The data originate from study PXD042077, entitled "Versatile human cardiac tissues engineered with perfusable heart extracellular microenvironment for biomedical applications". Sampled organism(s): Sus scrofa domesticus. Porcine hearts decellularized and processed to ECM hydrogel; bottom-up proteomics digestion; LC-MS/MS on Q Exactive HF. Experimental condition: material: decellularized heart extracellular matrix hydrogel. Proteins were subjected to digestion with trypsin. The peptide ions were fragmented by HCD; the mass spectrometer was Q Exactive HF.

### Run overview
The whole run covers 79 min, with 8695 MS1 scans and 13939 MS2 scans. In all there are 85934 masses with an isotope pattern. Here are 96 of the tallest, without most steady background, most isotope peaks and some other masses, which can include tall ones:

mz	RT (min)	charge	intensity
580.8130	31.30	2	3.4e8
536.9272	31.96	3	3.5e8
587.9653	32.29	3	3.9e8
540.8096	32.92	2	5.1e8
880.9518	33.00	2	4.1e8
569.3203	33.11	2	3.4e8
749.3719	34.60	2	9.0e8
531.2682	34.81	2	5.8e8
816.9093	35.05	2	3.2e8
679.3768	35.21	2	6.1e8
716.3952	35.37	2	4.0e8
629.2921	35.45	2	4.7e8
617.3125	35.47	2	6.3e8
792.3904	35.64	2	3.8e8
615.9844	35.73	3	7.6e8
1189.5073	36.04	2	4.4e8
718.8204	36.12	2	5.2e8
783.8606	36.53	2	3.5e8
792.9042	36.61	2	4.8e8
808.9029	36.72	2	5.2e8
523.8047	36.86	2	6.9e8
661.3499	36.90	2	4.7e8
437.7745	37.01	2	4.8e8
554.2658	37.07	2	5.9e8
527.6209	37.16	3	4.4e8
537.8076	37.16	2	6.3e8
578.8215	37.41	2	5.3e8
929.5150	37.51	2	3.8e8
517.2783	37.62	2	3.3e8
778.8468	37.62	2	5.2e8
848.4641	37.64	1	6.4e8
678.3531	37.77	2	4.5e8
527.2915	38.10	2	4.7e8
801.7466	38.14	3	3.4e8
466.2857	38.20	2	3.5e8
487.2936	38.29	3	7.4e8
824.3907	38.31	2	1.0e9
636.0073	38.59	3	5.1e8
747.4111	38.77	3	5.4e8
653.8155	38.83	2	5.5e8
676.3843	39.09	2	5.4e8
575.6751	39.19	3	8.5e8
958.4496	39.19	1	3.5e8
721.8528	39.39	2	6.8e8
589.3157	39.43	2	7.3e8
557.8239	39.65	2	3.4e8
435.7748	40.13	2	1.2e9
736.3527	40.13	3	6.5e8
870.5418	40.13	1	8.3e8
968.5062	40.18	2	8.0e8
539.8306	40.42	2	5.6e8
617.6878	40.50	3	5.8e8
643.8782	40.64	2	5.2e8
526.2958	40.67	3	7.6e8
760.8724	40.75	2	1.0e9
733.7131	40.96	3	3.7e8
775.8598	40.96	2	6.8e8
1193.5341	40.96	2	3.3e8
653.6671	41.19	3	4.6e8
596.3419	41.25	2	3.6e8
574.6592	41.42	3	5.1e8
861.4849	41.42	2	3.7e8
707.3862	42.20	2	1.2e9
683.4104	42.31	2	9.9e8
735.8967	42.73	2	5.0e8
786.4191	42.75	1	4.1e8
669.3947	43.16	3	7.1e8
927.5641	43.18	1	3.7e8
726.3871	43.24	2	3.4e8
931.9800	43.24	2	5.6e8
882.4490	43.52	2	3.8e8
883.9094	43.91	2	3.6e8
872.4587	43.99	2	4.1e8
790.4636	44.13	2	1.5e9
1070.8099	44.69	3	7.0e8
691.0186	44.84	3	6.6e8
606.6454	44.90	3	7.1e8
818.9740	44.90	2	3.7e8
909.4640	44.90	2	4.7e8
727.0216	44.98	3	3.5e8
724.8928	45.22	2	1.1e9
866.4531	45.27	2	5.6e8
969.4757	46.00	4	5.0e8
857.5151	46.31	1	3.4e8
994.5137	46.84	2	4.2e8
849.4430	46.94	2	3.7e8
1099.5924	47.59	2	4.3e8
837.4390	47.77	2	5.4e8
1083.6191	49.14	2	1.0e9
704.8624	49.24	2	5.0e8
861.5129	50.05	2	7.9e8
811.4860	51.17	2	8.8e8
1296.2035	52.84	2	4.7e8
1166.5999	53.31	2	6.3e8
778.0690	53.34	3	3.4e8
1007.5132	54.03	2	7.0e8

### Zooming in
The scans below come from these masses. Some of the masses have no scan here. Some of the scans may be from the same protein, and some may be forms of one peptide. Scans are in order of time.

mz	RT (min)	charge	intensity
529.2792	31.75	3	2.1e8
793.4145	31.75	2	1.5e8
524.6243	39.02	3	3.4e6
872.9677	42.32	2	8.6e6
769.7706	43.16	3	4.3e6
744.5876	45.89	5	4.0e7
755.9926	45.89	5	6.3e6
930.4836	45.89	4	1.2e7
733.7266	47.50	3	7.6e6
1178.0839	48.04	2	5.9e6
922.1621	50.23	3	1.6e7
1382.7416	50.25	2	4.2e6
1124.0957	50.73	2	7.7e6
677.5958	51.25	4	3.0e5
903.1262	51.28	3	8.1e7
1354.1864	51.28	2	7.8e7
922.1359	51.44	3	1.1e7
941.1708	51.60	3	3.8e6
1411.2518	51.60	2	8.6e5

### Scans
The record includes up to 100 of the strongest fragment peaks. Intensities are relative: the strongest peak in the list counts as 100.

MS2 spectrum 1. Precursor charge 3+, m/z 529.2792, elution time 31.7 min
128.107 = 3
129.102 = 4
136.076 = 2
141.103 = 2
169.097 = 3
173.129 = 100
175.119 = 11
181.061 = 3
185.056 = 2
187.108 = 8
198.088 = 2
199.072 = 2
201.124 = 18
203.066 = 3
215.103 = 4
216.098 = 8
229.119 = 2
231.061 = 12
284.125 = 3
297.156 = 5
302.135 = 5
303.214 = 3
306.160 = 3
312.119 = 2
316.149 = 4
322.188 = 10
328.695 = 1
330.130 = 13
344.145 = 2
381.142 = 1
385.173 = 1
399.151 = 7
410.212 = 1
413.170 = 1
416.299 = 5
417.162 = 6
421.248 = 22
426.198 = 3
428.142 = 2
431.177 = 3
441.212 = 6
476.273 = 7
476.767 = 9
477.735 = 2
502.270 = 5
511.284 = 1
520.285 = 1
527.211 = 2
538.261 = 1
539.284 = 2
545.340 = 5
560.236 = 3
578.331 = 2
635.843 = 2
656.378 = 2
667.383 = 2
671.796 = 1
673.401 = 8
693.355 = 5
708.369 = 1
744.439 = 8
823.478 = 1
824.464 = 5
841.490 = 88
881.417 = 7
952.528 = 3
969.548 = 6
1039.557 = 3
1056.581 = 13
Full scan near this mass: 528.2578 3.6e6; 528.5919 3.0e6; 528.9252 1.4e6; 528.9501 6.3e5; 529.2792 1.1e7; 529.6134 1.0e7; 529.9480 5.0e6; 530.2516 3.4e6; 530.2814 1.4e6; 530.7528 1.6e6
Top candidate: SLDDVSQPAQELKR - confident
Protein: a variant or close relative of Collagen alpha-3(VI) chain (COL6A3, A0A8D0XST9)
Explained peaks: PA-CO internal (141.103); PA internal (169.097); a2 (173.129); y1 (175.119); VS internal (187.108); SQ-H2O internal (198.088); b2 (201.124); DD-CO internal (203.066); DV internal (215.103); SQ internal (216.098); LD internal (229.119); DD internal (231.061); DVS-H2O internal (284.125); QPA internal (297.156); DVS internal (302.135); y2 (303.214); b3 (316.149); DDV internal (330.130); LDD internal (344.145); b4-H2O (413.170); y3 (416.299); DDVS internal (417.162); y7++ (421.248); PAQE internal (426.198); b4 (431.177); y8-H2O++ (476.273); y8-NH3++ (476.767); y9-NH3++ (520.285); PAQEL internal (539.284); y4 (545.340); y10++ (578.331); y11++ (635.843); y5-NH3 (656.378); PAQELK internal (667.383); y5 (673.401); y12++ (693.355); y6 (744.439); y7-H2O (823.478); y7-NH3 (824.464); y7 (841.490); y8-NH3 (952.528); y8 (969.548); y9-NH3 (1039.557); y9 (1056.581)

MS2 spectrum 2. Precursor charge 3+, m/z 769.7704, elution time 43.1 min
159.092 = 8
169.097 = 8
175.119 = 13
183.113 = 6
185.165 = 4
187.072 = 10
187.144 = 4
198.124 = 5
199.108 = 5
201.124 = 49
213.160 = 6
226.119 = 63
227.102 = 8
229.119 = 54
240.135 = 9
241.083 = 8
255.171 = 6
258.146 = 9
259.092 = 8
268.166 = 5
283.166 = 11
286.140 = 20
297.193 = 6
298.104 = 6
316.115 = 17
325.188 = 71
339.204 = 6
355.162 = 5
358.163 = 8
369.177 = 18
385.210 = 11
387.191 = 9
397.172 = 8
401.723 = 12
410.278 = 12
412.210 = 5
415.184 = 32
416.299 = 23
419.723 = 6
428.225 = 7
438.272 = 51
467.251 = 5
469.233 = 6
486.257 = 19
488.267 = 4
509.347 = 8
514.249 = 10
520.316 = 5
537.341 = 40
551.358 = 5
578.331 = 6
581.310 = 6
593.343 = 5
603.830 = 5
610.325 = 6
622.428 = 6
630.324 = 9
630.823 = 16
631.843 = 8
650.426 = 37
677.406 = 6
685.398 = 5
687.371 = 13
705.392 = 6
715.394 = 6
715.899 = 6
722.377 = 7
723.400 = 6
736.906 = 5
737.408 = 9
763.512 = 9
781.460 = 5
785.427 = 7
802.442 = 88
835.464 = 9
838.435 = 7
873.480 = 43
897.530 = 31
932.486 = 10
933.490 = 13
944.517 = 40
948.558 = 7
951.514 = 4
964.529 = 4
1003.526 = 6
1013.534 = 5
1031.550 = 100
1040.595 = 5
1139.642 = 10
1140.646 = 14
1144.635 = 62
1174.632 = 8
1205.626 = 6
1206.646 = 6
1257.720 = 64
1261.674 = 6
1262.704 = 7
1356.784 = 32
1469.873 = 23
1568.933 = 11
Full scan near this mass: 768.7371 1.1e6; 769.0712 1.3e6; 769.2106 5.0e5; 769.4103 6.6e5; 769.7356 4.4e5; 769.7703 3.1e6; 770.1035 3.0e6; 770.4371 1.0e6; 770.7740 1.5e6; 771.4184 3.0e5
Top candidate: VEEGVPQVLVLISAAPSSDKIR - confident
Protein: Collagen alpha-3(VI) chain (COL6A3, A0A8D0XST9)
Explained peaks: AP internal (169.097); y1 (175.119); VL-CO internal (185.165); EG internal (187.072); PQ-CO internal (198.124); a2 (201.124); VL internal (213.160); PQ internal (226.119); b2 (229.119); AAP internal (240.135); EE-H2O internal (241.083); EE internal (259.092); EGV internal (286.140); EEG-H2O internal (298.104); EEG internal (316.115); VPQ internal (325.188); b3 (358.163); a4 (387.191); b4-H2O (397.172); y7++ (401.723); b4 (415.184); y3 (416.299); PQVL internal (438.272); a5 (486.257); b5 (514.249); PQVLV internal (537.341); PQVLVL internal (650.426); y6 (705.392); y7 (802.442); b8 (838.435); y8 (873.480); y17++ (897.530); y9 (944.517); b9 (951.514); y10-H2O (1013.534); y10 (1031.550); y11 (1144.635); y12 (1257.720); y13 (1356.784); y14 (1469.873); y15 (1568.933)

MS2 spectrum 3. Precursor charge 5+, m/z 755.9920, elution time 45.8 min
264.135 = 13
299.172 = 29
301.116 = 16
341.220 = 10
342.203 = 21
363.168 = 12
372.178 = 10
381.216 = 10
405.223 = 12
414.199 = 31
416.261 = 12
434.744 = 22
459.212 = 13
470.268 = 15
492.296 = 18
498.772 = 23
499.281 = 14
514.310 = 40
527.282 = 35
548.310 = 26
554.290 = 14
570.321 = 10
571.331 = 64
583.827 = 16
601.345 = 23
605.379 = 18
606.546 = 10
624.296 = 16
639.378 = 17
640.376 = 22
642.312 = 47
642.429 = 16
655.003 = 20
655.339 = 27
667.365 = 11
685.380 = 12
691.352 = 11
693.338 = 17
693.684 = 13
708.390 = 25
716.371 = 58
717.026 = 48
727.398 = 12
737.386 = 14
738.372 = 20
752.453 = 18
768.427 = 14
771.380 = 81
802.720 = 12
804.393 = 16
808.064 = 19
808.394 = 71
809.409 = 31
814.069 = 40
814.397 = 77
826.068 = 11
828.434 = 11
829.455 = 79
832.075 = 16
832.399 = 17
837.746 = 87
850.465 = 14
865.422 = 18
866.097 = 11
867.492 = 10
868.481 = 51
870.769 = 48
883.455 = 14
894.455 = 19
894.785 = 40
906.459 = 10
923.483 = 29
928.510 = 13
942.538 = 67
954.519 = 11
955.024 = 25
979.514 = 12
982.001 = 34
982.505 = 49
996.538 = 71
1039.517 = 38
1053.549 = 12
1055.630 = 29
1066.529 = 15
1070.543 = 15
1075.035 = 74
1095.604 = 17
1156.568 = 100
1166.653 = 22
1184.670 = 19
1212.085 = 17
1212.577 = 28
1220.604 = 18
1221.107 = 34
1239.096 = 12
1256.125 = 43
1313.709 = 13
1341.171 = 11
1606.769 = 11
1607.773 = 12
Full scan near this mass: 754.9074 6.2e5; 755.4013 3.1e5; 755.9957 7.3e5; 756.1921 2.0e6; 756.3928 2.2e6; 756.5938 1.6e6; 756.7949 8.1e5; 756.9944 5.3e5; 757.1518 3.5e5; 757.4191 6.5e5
Top candidate: LDIGQDLIQVAVAQYADTVRPEFYFNTH(+57.02)PNKR - leaning / LDIGQDLIQVAVAQYADTVRPEFYFNTHPNK(+57.02)R - doubtful
Too few site-determining ions to place the modification firmly.
Protein: Collagen alpha-3(VI) chain (COL6A3, A0A8D0XST9), if the peptide is right
Explained peaks under the best match: IGQ internal (299.172); GQD internal (301.116); IQV internal (341.220); b3 (342.203); AQY internal (363.168); b4-H2O (381.216); y6++ (405.223); DIGQ internal (414.199); y4 (514.310); b5 (527.282); b6-H2O (624.296); b6 (642.312); y15+++ (655.003); y15+++ 13C (655.339); y5 (708.390); y17+++ (717.026); b7-H2O (737.386); b7-NH3 (738.372); y18+++ (771.380); y19+++ (814.069); y19+++ 13C (814.397); y20+++ (837.746); b8-H2O (850.465); b8 (868.481); y21+++ (870.769); y22+++ (894.455); y22+++ 13C (894.785); y7-NH3 (906.459); y7 (923.483); b9-NH3 (979.514); y15++ (982.001); y15++ 13C (982.505); b9 (996.538); y16++ (1039.517); y17-NH3++ (1066.529); y8 (1070.543); y17++ (1075.035); b10 (1095.604); y18++ (1156.568); b11 (1166.653); y19-NH3++ (1212.085); y19-NH3++ 13C (1212.577); y19++ (1220.604); y19++ 13C (1221.107); y20++ (1256.125); y22++ (1341.171); y12 (1606.769); y12 13C (1607.773)

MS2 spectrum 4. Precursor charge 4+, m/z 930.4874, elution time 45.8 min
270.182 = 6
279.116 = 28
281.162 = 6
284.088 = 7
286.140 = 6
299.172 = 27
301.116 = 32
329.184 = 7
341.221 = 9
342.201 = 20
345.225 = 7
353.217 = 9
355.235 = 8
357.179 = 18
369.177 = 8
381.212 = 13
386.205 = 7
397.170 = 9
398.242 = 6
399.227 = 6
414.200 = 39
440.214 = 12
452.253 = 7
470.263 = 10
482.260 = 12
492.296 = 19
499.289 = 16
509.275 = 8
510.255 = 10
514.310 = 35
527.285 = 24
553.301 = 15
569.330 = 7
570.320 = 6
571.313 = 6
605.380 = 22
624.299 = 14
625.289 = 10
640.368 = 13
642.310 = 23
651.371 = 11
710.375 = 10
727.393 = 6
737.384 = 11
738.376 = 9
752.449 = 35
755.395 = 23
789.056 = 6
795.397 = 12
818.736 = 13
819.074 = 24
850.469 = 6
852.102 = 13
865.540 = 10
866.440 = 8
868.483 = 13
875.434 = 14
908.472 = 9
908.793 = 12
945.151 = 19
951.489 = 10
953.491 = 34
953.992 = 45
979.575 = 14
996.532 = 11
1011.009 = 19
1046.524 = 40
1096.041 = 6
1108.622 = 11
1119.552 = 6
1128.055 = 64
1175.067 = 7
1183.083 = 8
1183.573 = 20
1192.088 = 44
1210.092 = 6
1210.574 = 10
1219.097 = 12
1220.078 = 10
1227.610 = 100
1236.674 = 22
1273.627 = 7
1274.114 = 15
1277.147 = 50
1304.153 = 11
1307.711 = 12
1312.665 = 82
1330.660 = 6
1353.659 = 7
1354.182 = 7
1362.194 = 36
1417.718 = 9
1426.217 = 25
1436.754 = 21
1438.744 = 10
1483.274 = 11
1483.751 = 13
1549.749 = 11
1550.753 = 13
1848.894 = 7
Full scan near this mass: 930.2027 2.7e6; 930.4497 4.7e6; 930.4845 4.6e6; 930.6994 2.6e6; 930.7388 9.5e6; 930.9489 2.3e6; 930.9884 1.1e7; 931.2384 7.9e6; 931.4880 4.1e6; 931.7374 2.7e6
Top candidate: LDIGQDLIQVAVAQYADTVRPEFYFNTHPNKR - fairly confident
Protein: Collagen alpha-3(VI) chain (COL6A3, A0A8D0XST9)
Explained peaks: VAV internal (270.182); DIG internal (286.140); IGQ internal (299.172); GQD internal (301.116); IQV internal (341.221); b3 (342.201); LIQ internal (355.235); QDL internal (357.179); b4-H2O (381.212); QVAV internal (398.242); b4 (399.227); DIGQ internal (414.200); QDLI internal (470.263); a5 (499.289); b5-H2O (509.275); b5-NH3 (510.255); y4 (514.310); b5 (527.285); b6-H2O (624.299); b6-NH3 (625.289); b6 (642.310); y5 (651.371); b7-H2O (737.384); b7-NH3 (738.376); b7 (755.395); y20+++ (818.736); y20+++ 13C (819.074); b8-H2O (850.469); b8 (868.483); y22+++ (875.434); y23+++ (908.472); y15++ (953.491); y15++ 13C (953.992); b9 (996.532); y16++ (1011.009); y17++ (1046.524); y18-NH3++ (1119.552); y18++ (1128.055); y19-H2O++ (1183.083); y19-NH3++ (1183.573); y19++ (1192.088); y20-NH3++ (1219.097); y20++ (1227.610); y21++ (1277.147); y22-NH3++ (1304.153); y22++ (1312.665); y23-NH3++ (1353.659); y23++ (1362.194); y24-NH3++ (1417.718); y24++ (1426.217); y12 (1549.749); y12 13C (1550.753)

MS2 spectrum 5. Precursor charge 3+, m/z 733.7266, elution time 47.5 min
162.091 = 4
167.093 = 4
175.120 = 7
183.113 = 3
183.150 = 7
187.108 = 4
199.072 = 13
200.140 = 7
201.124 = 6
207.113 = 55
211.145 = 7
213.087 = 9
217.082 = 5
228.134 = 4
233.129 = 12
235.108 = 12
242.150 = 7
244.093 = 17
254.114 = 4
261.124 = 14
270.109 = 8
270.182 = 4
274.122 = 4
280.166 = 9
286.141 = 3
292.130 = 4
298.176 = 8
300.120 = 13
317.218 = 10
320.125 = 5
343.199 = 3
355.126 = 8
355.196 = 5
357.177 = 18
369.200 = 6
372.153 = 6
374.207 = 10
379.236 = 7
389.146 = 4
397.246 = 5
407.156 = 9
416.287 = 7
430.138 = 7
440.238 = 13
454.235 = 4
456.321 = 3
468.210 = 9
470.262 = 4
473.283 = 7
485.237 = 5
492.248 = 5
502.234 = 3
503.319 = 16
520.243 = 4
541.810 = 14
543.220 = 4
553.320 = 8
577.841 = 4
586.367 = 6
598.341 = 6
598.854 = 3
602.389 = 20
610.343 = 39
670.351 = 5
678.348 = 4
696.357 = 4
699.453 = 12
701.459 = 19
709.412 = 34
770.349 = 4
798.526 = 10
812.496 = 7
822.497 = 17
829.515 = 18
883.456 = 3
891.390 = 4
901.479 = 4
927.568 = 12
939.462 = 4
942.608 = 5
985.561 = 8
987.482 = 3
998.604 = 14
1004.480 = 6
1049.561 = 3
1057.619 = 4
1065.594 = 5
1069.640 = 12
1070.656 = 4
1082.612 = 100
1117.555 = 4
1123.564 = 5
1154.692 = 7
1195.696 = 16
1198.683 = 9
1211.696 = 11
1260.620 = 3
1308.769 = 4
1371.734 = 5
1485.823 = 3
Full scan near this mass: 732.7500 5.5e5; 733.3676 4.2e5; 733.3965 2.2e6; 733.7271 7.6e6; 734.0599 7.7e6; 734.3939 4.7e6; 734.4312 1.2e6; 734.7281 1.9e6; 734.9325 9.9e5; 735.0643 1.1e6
Top candidate: SFGDLQDQLLPYIVGIAH(+57.02)R - fairly confident
Protein: Collagen alpha-3(VI) chain (COL6A3, A0A8D0XST9)
Explained peaks: y1 (175.120); LP-CO internal (183.150); a2 (207.113); LP internal (211.145); PY-CO internal (233.129); b2 (235.108); LQ internal (242.150); QD internal (244.093); PY internal (261.124); IVG internal (270.182); b3-H2O (274.122); GDL internal (286.141); b3 (292.130); FGD internal (320.125); DLQ internal (357.177); y2 (369.200); QDQ internal (372.153); LPY internal (374.207); b4-H2O (389.146); b4 (407.156); y3 (440.238); DQLL internal (470.262); LQDQ internal (485.237); a5 (492.248); b5-H2O (502.234); b5 (520.243); y9++ (541.810); y4 (553.320); y5 (610.343); y6 (709.412); y7 (822.497); b8 (891.390); y8 (985.561); b9 (1004.480); y9-NH3 (1065.594); y9 (1082.612); b10 (1117.555); y10 (1195.696)

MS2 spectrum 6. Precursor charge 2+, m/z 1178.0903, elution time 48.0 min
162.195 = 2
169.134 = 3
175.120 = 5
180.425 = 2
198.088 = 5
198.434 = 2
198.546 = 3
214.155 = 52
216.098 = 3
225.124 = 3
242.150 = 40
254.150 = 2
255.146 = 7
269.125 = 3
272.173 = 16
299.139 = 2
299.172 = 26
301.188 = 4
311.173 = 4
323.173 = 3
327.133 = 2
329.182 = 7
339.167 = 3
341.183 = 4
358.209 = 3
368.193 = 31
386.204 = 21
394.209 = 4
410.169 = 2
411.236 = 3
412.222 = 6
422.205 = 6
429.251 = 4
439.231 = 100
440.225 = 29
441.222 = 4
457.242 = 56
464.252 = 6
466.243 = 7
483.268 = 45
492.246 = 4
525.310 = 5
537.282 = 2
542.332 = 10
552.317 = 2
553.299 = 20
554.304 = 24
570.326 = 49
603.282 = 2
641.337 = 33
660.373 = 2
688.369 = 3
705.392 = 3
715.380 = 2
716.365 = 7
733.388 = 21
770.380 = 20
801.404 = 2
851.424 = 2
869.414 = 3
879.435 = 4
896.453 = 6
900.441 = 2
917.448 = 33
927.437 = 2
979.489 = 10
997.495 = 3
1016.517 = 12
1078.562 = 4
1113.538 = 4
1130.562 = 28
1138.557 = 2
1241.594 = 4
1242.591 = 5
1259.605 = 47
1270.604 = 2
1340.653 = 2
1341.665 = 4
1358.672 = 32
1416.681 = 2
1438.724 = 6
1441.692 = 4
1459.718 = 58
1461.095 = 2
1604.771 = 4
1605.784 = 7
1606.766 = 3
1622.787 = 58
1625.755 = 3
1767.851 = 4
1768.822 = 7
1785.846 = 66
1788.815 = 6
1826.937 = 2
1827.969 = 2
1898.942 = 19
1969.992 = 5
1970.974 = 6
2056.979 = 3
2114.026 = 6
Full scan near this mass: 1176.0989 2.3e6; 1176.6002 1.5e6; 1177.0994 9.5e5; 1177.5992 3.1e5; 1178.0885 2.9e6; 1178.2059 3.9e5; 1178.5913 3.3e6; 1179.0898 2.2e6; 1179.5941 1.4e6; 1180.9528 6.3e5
Top candidate: (+57.02)-ALGSAIYYTVENVFESAPNPR - tentative
Protein: a variant or close relative of Collagen alpha-3(VI) chain (COL6A3, A0A8D0XST9), if the peptide is right
Explained peaks: y1 (175.120); GSA-H2O internal (198.088); a2 (214.155); GSA internal (216.098); b2 (242.150); y2-NH3 (255.146); y2 (272.173); YY-CO internal (299.139); b3 (299.172); YY internal (327.133); LGSA internal (329.182); a4 (358.209); b4-H2O (368.193); b4 (386.204); b5-H2O (439.231); b5 (457.242); y4-NH3 (466.243); y4 (483.268); y5-NH3 (537.282); a6 (542.332); b6-H2O (552.317); y5 (554.304); b6 (570.326); y6 (641.337); a7 (705.392); b7-H2O (715.380); b7 (733.388); y7 (770.380); b8 (896.453); y8 (917.448); b9-H2O (979.489); b9 (997.495); y9 (1016.517); b10-H2O (1078.562); y10-NH3 (1113.538); y10 (1130.562); y11-H2O (1241.594); y11-H2O 13C (1242.591); y11 (1259.605); y12-H2O (1340.653); y12 (1358.672); b13 (1438.724); y13 (1459.718); y14-H2O (1604.771); y14-H2O 13C (1605.784); y14 (1622.787); y15-H2O (1767.851); y15-NH3 (1768.822); y15 (1785.846); y16 (1898.942); y19 (2114.026)

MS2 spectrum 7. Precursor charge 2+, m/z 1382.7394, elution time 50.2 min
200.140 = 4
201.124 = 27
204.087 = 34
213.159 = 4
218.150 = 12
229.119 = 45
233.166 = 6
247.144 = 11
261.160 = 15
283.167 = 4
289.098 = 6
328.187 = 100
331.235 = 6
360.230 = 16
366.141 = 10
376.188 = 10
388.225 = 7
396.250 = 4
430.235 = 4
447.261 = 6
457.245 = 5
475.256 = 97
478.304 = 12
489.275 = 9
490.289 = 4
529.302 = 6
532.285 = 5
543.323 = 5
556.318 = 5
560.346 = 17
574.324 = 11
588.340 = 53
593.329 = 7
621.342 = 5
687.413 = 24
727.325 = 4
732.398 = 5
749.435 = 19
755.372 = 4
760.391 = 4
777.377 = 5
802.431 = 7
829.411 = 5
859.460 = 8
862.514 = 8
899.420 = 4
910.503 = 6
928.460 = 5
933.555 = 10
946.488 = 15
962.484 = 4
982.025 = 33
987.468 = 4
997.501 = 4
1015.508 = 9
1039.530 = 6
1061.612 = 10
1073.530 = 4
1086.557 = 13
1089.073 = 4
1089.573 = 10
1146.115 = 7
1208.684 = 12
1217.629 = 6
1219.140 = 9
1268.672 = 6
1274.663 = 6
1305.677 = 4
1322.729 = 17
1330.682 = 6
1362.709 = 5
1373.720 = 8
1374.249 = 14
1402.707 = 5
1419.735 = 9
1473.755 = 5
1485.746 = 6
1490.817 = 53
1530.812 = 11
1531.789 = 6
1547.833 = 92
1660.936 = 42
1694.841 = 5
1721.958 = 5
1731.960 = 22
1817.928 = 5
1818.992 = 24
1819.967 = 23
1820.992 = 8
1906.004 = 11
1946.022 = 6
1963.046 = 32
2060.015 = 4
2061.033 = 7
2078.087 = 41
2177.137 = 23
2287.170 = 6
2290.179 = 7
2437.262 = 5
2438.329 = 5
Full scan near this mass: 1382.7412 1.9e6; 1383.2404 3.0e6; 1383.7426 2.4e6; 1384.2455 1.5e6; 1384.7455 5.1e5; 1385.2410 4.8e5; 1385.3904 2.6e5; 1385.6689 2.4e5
Top candidate: DIVFLVDGSSALGPANFQAIRDFIAK - confident
Protein: Collagen alpha-3(VI) chain (COL6A3, A0A8D0XST9)
Explained peaks: y2-H2O (200.140); a2 (201.124); IV internal (213.159); y2 (218.150); b2 (229.119); FL-CO internal (233.166); VF internal (247.144); FL internal (261.160); b3 (328.187); y3 (331.235); IVF internal (360.230); DFI internal (376.188); a4 (447.261); b4-H2O (457.245); b4 (475.256); y4 (478.304); IRDF internal (532.285); a5 (560.346); b5 (588.340); y5 (593.329); b6 (687.413); y6-NH3 (732.398); y6 (749.435); b7 (802.431); b8 (859.460); y7 (862.514); y8 (933.555); b9 (946.488); y19++ (982.025); b10-H2O (1015.508); y20++ (1039.530); y9 (1061.612); y21++ (1089.073); y21++ 13C (1089.573); y10 (1208.684); b12 (1217.629); y23++ (1219.140); y24++ (1268.672); b13 (1274.663); y11 (1322.729); parent-H2O++ (1373.720); y13 (1490.817); y14-NH3 (1530.812); y14 (1547.833); y15 (1660.936); y16 (1731.960); y17 (1818.992); y18 (1906.004); y19-NH3 (1946.022); y19 (1963.046); y20-NH3 (2061.033); y20 (2078.087); y21 (2177.137); b22 (2287.170); y23 (2437.262)

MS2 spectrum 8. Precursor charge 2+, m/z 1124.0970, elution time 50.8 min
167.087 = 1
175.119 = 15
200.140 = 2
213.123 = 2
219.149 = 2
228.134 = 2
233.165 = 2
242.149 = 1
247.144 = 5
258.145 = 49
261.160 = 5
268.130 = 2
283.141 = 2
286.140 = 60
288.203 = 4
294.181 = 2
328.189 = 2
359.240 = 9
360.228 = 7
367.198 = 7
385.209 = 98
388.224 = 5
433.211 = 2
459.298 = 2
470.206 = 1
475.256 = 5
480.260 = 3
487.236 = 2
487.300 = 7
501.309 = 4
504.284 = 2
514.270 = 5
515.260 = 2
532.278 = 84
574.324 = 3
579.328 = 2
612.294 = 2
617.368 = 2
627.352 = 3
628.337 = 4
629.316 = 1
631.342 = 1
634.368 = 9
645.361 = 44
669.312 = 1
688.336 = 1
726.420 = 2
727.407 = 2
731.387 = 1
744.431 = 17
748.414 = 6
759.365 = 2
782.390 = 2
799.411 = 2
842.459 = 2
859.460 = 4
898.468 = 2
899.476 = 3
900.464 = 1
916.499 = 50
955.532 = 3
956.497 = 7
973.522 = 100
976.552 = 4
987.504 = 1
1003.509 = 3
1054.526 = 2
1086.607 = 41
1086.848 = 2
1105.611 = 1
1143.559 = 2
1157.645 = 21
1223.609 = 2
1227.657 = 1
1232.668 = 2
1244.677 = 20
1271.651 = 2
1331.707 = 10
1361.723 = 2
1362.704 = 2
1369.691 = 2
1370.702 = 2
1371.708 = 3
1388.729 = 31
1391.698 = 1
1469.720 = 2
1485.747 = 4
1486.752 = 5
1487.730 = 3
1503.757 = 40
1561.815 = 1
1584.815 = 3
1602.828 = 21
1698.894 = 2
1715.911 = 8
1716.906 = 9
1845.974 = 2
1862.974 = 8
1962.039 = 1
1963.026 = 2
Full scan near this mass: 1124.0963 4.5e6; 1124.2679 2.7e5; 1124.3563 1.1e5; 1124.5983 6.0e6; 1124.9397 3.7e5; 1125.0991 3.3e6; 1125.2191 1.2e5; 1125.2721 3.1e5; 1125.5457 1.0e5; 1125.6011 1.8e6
Top candidate: (+57.02)-DIVFLVDGSSALGPANFQAIR - tentative / D(+57.02)IVFLVDGSSALGPANFQAIR - doubtful
Too few site-determining ions to place the modification firmly.
Protein: Collagen alpha-3(VI) chain (COL6A3, A0A8D0XST9), if the peptide is right
Explained peaks under the best match: y1 (175.119); VF-CO internal (219.149); FL-CO internal (233.165); ALG internal (242.149); VF internal (247.144); a2 (258.145); FL internal (261.160); b2-H2O (268.130); PAN internal (283.141); b2 (286.140); y2 (288.203); LVD internal (328.189); y3 (359.240); IVF internal (360.228); b3-H2O (367.198); b3 (385.209); VFLV internal (459.298); FLVD internal (475.256); y4 (487.300); a4 (504.284); b4-H2O (514.270); b4 (532.278); y11++ (579.328); a5 (617.368); b5-H2O (627.352); y5 (634.368); b5 (645.361); b6-H2O (726.420); y6-NH3 (731.387); b6 (744.431); y6 (748.414); b7 (859.460); b8-H2O (898.468); y8-NH3 (899.476); y8 (916.499); y9-NH3 (956.497); y9 (973.522); b9 (1003.509); y10 (1086.607); y11 (1157.645); y12-NH3 (1227.657); y12 (1244.677); y14-NH3 (1371.708); y14 (1388.729); y15-H2O (1485.747); y15-H2O 13C (1486.752); y15 (1503.757); y16-H2O (1584.815); y16 (1602.828); y17-NH3 (1698.894); y17 (1715.911); y17 13C (1716.906); y18 (1862.974); y19 (1962.039); y19 13C (1963.026)

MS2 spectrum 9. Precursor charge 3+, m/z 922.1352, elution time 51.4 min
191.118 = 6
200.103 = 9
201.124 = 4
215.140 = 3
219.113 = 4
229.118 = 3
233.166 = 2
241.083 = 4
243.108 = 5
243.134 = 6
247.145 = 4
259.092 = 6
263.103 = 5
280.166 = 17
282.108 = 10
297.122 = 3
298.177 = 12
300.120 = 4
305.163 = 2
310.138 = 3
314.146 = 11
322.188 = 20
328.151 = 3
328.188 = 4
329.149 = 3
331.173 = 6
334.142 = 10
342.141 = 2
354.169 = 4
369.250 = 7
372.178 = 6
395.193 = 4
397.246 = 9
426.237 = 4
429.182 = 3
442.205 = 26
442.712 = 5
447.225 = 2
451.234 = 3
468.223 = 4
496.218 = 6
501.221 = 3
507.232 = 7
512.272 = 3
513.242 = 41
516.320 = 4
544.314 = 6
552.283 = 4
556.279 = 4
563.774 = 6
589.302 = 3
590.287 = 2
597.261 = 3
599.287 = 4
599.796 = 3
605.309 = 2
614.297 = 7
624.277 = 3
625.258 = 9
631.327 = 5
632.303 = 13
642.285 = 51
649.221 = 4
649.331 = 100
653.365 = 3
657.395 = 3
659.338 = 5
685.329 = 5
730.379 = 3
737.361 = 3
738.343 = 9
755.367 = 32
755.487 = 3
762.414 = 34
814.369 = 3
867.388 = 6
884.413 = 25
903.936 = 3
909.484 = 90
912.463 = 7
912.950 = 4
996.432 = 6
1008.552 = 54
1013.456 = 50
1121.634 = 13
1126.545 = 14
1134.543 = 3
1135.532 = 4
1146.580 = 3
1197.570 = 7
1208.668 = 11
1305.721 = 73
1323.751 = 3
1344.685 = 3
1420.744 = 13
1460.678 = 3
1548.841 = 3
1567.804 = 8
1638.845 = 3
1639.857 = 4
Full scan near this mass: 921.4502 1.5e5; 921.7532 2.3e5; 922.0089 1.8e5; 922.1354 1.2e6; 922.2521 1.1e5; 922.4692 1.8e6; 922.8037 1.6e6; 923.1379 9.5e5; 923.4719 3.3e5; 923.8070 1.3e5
Top candidate: (+57.02)-AANQAELEEIAFDPSLVFIPTEFR - leaning
Protein: a variant or close relative of Collagen alpha-3(VI) chain (COL6A3, A0A8D0XST9), if the peptide is right
Explained peaks: AF-CO internal (191.118); b2 (200.103); SL internal (201.124); EL-CO internal (215.140); AF internal (219.113); EE-H2O internal (241.083); NQ internal (243.108); EL internal (243.134); VF internal (247.145); EE internal (259.092); FD internal (263.103); PSL-H2O internal (280.166); DPS-H2O internal (282.108); b3-NH3 (297.122); PSL internal (298.177); DPS internal (300.120); y2-NH3 (305.163); PTE-H2O internal (310.138); b3 (314.146); y2 (322.188); PTE internal (328.151); AFD internal (334.142); ELE-H2O internal (354.169); ELE internal (372.178); PSLV internal (397.246); b4 (442.205); IAFD internal (447.225); y3 (451.234); b5-NH3 (496.218); ELEE internal (501.221); b5 (513.242); PSLVF internal (544.314); y4 (552.283); b6-H2O (624.277); b6-NH3 (625.258); y5-H2O (631.327); y5-NH3 (632.303); b6 (642.285); y5 (649.331); y11++ (653.365); PSLVFI internal (657.395); b7-H2O (737.361); b7-NH3 (738.343); b7 (755.367); y6 (762.414); b8-NH3 (867.388); b8 (884.413); y7 (909.484); b9-NH3 (996.432); y8 (1008.552); b9 (1013.456); y9 (1121.634); b10 (1126.545); b11 (1197.570); y10 (1208.668); y11 (1305.721); y12 (1420.744); y13 (1567.804); y14 (1638.845); y14 13C (1639.857)

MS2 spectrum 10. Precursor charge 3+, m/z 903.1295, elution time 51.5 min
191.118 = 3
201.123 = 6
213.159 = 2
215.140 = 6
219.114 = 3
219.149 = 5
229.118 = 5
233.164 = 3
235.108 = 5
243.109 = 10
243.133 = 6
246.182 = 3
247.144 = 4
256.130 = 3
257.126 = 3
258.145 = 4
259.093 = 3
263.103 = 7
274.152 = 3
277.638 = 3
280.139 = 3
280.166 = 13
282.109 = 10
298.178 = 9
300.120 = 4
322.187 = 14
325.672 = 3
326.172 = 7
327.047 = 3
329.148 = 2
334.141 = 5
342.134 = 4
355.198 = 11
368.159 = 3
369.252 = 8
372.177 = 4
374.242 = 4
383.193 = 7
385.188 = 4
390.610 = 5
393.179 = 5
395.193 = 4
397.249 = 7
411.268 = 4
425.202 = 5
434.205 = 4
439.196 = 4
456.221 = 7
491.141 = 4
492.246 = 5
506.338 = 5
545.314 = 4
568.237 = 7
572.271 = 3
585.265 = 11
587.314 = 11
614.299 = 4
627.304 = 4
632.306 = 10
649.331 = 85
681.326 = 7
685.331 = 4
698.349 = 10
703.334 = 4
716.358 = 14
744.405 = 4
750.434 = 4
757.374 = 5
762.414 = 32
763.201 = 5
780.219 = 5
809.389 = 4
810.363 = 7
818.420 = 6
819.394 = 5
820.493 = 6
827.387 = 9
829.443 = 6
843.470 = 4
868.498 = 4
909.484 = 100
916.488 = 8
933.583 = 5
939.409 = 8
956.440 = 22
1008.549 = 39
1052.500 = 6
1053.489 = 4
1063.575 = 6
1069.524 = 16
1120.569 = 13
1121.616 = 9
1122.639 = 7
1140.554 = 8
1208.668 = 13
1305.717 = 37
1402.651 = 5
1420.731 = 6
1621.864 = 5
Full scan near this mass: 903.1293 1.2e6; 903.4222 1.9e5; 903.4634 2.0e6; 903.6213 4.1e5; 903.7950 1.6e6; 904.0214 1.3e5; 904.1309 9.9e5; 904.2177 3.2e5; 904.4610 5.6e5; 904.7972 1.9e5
Top candidate: AANQAELEEIAFDPSLVFIPTEFR - confident
Protein: a variant or close relative of Collagen alpha-3(VI) chain (COL6A3, A0A8D0XST9)
Explained peaks: AF-CO internal (191.118); SL internal (201.123); LV internal (213.159); EL-CO internal (215.140); AF internal (219.114); VF-CO internal (219.149); FD-CO internal (235.108); NQ internal (243.109); EL internal (243.133); VF internal (247.144); b3 (257.126); EE internal (259.093); FD internal (263.103); PSL-H2O internal (280.166); DPS-H2O internal (282.109); PSL internal (298.178); DPS internal (300.120); y2 (322.187); QAE internal (329.148); AFD internal (334.141); b4-NH3 (368.159); ELE internal (372.177); b4 (385.188); y3-NH3 (434.205); b5-NH3 (439.196); b5 (456.221); b6-NH3 (568.237); b6 (585.265); y5-NH3 (632.306); y5 (649.331); b7-NH3 (681.326); b7 (698.349); y6-H2O (744.405); y6 (762.414); b8-H2O (809.389); b8-NH3 (810.363); b8 (827.387); y7 (909.484); b9-NH3 (939.409); b9 (956.440); y8 (1008.549); b10-NH3 (1052.500); b10 (1069.524); b11 (1140.554); y10 (1208.668); y11 (1305.717); b13 (1402.651); y12 (1420.731)

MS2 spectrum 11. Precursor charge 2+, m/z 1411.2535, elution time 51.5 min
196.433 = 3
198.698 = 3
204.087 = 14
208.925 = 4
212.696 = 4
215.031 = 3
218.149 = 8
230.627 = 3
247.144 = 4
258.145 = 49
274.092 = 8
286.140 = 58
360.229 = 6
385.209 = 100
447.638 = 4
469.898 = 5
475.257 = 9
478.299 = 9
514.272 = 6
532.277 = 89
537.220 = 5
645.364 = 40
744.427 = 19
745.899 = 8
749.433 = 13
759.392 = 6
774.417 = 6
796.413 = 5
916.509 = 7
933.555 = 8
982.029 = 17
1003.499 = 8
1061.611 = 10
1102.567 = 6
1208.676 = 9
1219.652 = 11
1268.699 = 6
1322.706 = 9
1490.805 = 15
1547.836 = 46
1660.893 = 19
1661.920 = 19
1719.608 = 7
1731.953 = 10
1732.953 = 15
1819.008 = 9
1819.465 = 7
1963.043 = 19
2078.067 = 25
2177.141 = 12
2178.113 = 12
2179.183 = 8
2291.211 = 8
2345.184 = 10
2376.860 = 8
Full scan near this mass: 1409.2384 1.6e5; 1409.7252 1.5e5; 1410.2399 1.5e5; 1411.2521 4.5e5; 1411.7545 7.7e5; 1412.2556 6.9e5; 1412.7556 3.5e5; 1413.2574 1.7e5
Compared with scan 7, the neutral mass is about 57.03 Da heavier. The peaks in common include scan 7's y14, y16, y17, y19, y19++, y20, y21 and y24++. Shifted by that mass: that scan's b2 to 286.140, b3 to 385.209, b4 to 532.277, b5 to 645.364, b6 to 744.427.
Top candidate: (+57.02)-DIVFLVDGSSALGPANFQAIRDFIAK - leaning
Protein: Collagen alpha-3(VI) chain (COL6A3, A0A8D0XST9), if the peptide is right
Explained peaks: y2 (218.149); VF internal (247.144); a2 (258.145); b2 (286.140); IVF internal (360.229); b3 (385.209); FLVD internal (475.257); y4 (478.299); b4-H2O (514.272); b4 (532.277); b5 (645.364); b6 (744.427); y13++ (745.899); y6 (749.433); y14++ (774.417); y8-NH3 (916.509); y8 (933.555); y19++ (982.029); b9 (1003.499); y9 (1061.611); y10 (1208.676); y24++ (1268.699); y11 (1322.706); y13 (1490.805); y14 (1547.836); y15 (1660.893); y16 (1731.953); y16 13C (1732.953); y17 (1819.008); y19 (1963.043); y20 (2078.067); y21 (2177.141)

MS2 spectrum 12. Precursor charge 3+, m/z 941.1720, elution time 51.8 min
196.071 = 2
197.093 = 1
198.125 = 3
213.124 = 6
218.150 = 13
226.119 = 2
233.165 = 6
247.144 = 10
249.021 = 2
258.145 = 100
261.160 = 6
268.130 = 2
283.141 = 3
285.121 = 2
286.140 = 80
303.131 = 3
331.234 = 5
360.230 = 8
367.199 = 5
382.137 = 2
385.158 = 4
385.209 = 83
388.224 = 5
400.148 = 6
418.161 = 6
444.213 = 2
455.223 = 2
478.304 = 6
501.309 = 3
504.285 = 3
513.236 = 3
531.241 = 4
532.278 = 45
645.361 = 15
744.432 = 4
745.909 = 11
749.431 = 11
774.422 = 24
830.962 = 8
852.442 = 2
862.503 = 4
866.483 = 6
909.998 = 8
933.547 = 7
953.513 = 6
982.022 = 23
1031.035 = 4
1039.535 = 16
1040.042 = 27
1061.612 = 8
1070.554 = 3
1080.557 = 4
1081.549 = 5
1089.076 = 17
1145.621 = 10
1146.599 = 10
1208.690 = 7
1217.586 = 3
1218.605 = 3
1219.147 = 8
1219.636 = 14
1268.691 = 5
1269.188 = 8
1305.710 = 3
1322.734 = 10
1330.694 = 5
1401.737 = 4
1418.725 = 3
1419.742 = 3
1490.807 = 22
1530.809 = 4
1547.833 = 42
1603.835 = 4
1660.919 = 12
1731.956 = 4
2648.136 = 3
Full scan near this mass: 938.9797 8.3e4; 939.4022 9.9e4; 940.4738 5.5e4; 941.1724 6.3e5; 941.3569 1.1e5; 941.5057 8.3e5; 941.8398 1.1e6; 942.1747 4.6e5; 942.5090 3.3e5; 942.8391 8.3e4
Against scan 7, this peptide measures about 57.03 Da heavier. Shared peaks include that scan's y14, y15, y16, y19++, y20++, y21++, y23++ and y24++. Moved by the same mass: that scan's b2 to 286.140, b3 to 385.209, b4 to 532.278, b5 to 645.361, b6 to 744.432.
Top candidate: (+57.02)-DIVFLVDGSSALGPANFQAIRDFIAK - leaning
Protein: Collagen alpha-3(VI) chain (COL6A3, A0A8D0XST9), if the peptide is right
Explained peaks: y2 (218.150); GPA internal (226.119); FL-CO internal (233.165); VF internal (247.144); a2 (258.145); FL internal (261.160); b2-H2O (268.130); PAN internal (283.141); b2 (286.140); GSSA internal (303.131); y3 (331.234); IVF internal (360.230); b3-H2O (367.199); b3 (385.209); y4 (478.304); a4 (504.285); b4 (532.278); b5 (645.361); b6 (744.432); y13++ (745.909); y6 (749.431); y14++ (774.422); y15++ (830.962); y16++ (866.483); y17++ (909.998); y8 (933.547); y18++ (953.513); y19++ (982.022); y20++ (1039.535); y20++ 13C (1040.042); y9 (1061.612); y21-NH3++ (1080.557); y21++ (1089.076); y22++ (1145.621); y10 (1208.690); y23++ (1219.147); y24++ (1268.691); y24++ 13C (1269.188); y11 (1322.734); y13 (1490.807); y14-NH3 (1530.809); y14 (1547.833); y15 (1660.919); y16 (1731.956)

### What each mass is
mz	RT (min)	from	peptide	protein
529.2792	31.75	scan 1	SLDDVSQPAQELKR	a variant or close relative of COL6A3
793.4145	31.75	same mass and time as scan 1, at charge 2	SLDDVSQPAQELKR	a variant or close relative of COL6A3
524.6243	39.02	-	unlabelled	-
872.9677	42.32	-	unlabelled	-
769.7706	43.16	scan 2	VEEGVPQVLVLISAAPSSDKIR	COL6A3
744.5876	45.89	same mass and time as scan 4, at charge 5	LDIGQDLIQVAVAQYADTVRPEFYFNTHPNKR	COL6A3
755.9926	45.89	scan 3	LDIGQDLIQVAVAQYADTVRPEFYFNTH(+57.02)PNKR (uncertain)	COL6A3, if the peptide is right
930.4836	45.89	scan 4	LDIGQDLIQVAVAQYADTVRPEFYFNTHPNKR	COL6A3
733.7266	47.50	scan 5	SFGDLQDQLLPYIVGIAH(+57.02)R	COL6A3
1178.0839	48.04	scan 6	(+57.02)-ALGSAIYYTVENVFESAPNPR (only a guess)	a variant or close relative of COL6A3, if the peptide is right
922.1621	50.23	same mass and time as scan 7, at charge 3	DIVFLVDGSSALGPANFQAIRDFIAK	COL6A3
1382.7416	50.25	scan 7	DIVFLVDGSSALGPANFQAIRDFIAK	COL6A3
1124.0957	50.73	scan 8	(+57.02)-DIVFLVDGSSALGPANFQAIR (uncertain)	COL6A3, if the peptide is right
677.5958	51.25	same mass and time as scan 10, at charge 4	AANQAELEEIAFDPSLVFIPTEFR	a variant or close relative of COL6A3
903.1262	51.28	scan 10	AANQAELEEIAFDPSLVFIPTEFR	a variant or close relative of COL6A3
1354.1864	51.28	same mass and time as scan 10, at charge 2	AANQAELEEIAFDPSLVFIPTEFR	a variant or close relative of COL6A3
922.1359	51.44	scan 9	(+57.02)-AANQAELEEIAFDPSLVFIPTEFR (uncertain)	a variant or close relative of COL6A3, if the peptide is right
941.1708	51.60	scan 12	(+57.02)-DIVFLVDGSSALGPANFQAIRDFIAK (uncertain)	COL6A3, if the peptide is right
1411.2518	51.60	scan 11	(+57.02)-DIVFLVDGSSALGPANFQAIRDFIAK (uncertain)	COL6A3, if the peptide is right

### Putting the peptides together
- Scans 1, 2, 4, 5, 7 and 10: 6 peptides of Collagen alpha-3(VI) chain (COL6A3, A0A8D0XST9) or of its close relatives. Scans 3, 6, 8, 9, 11 and 12 may belong here too.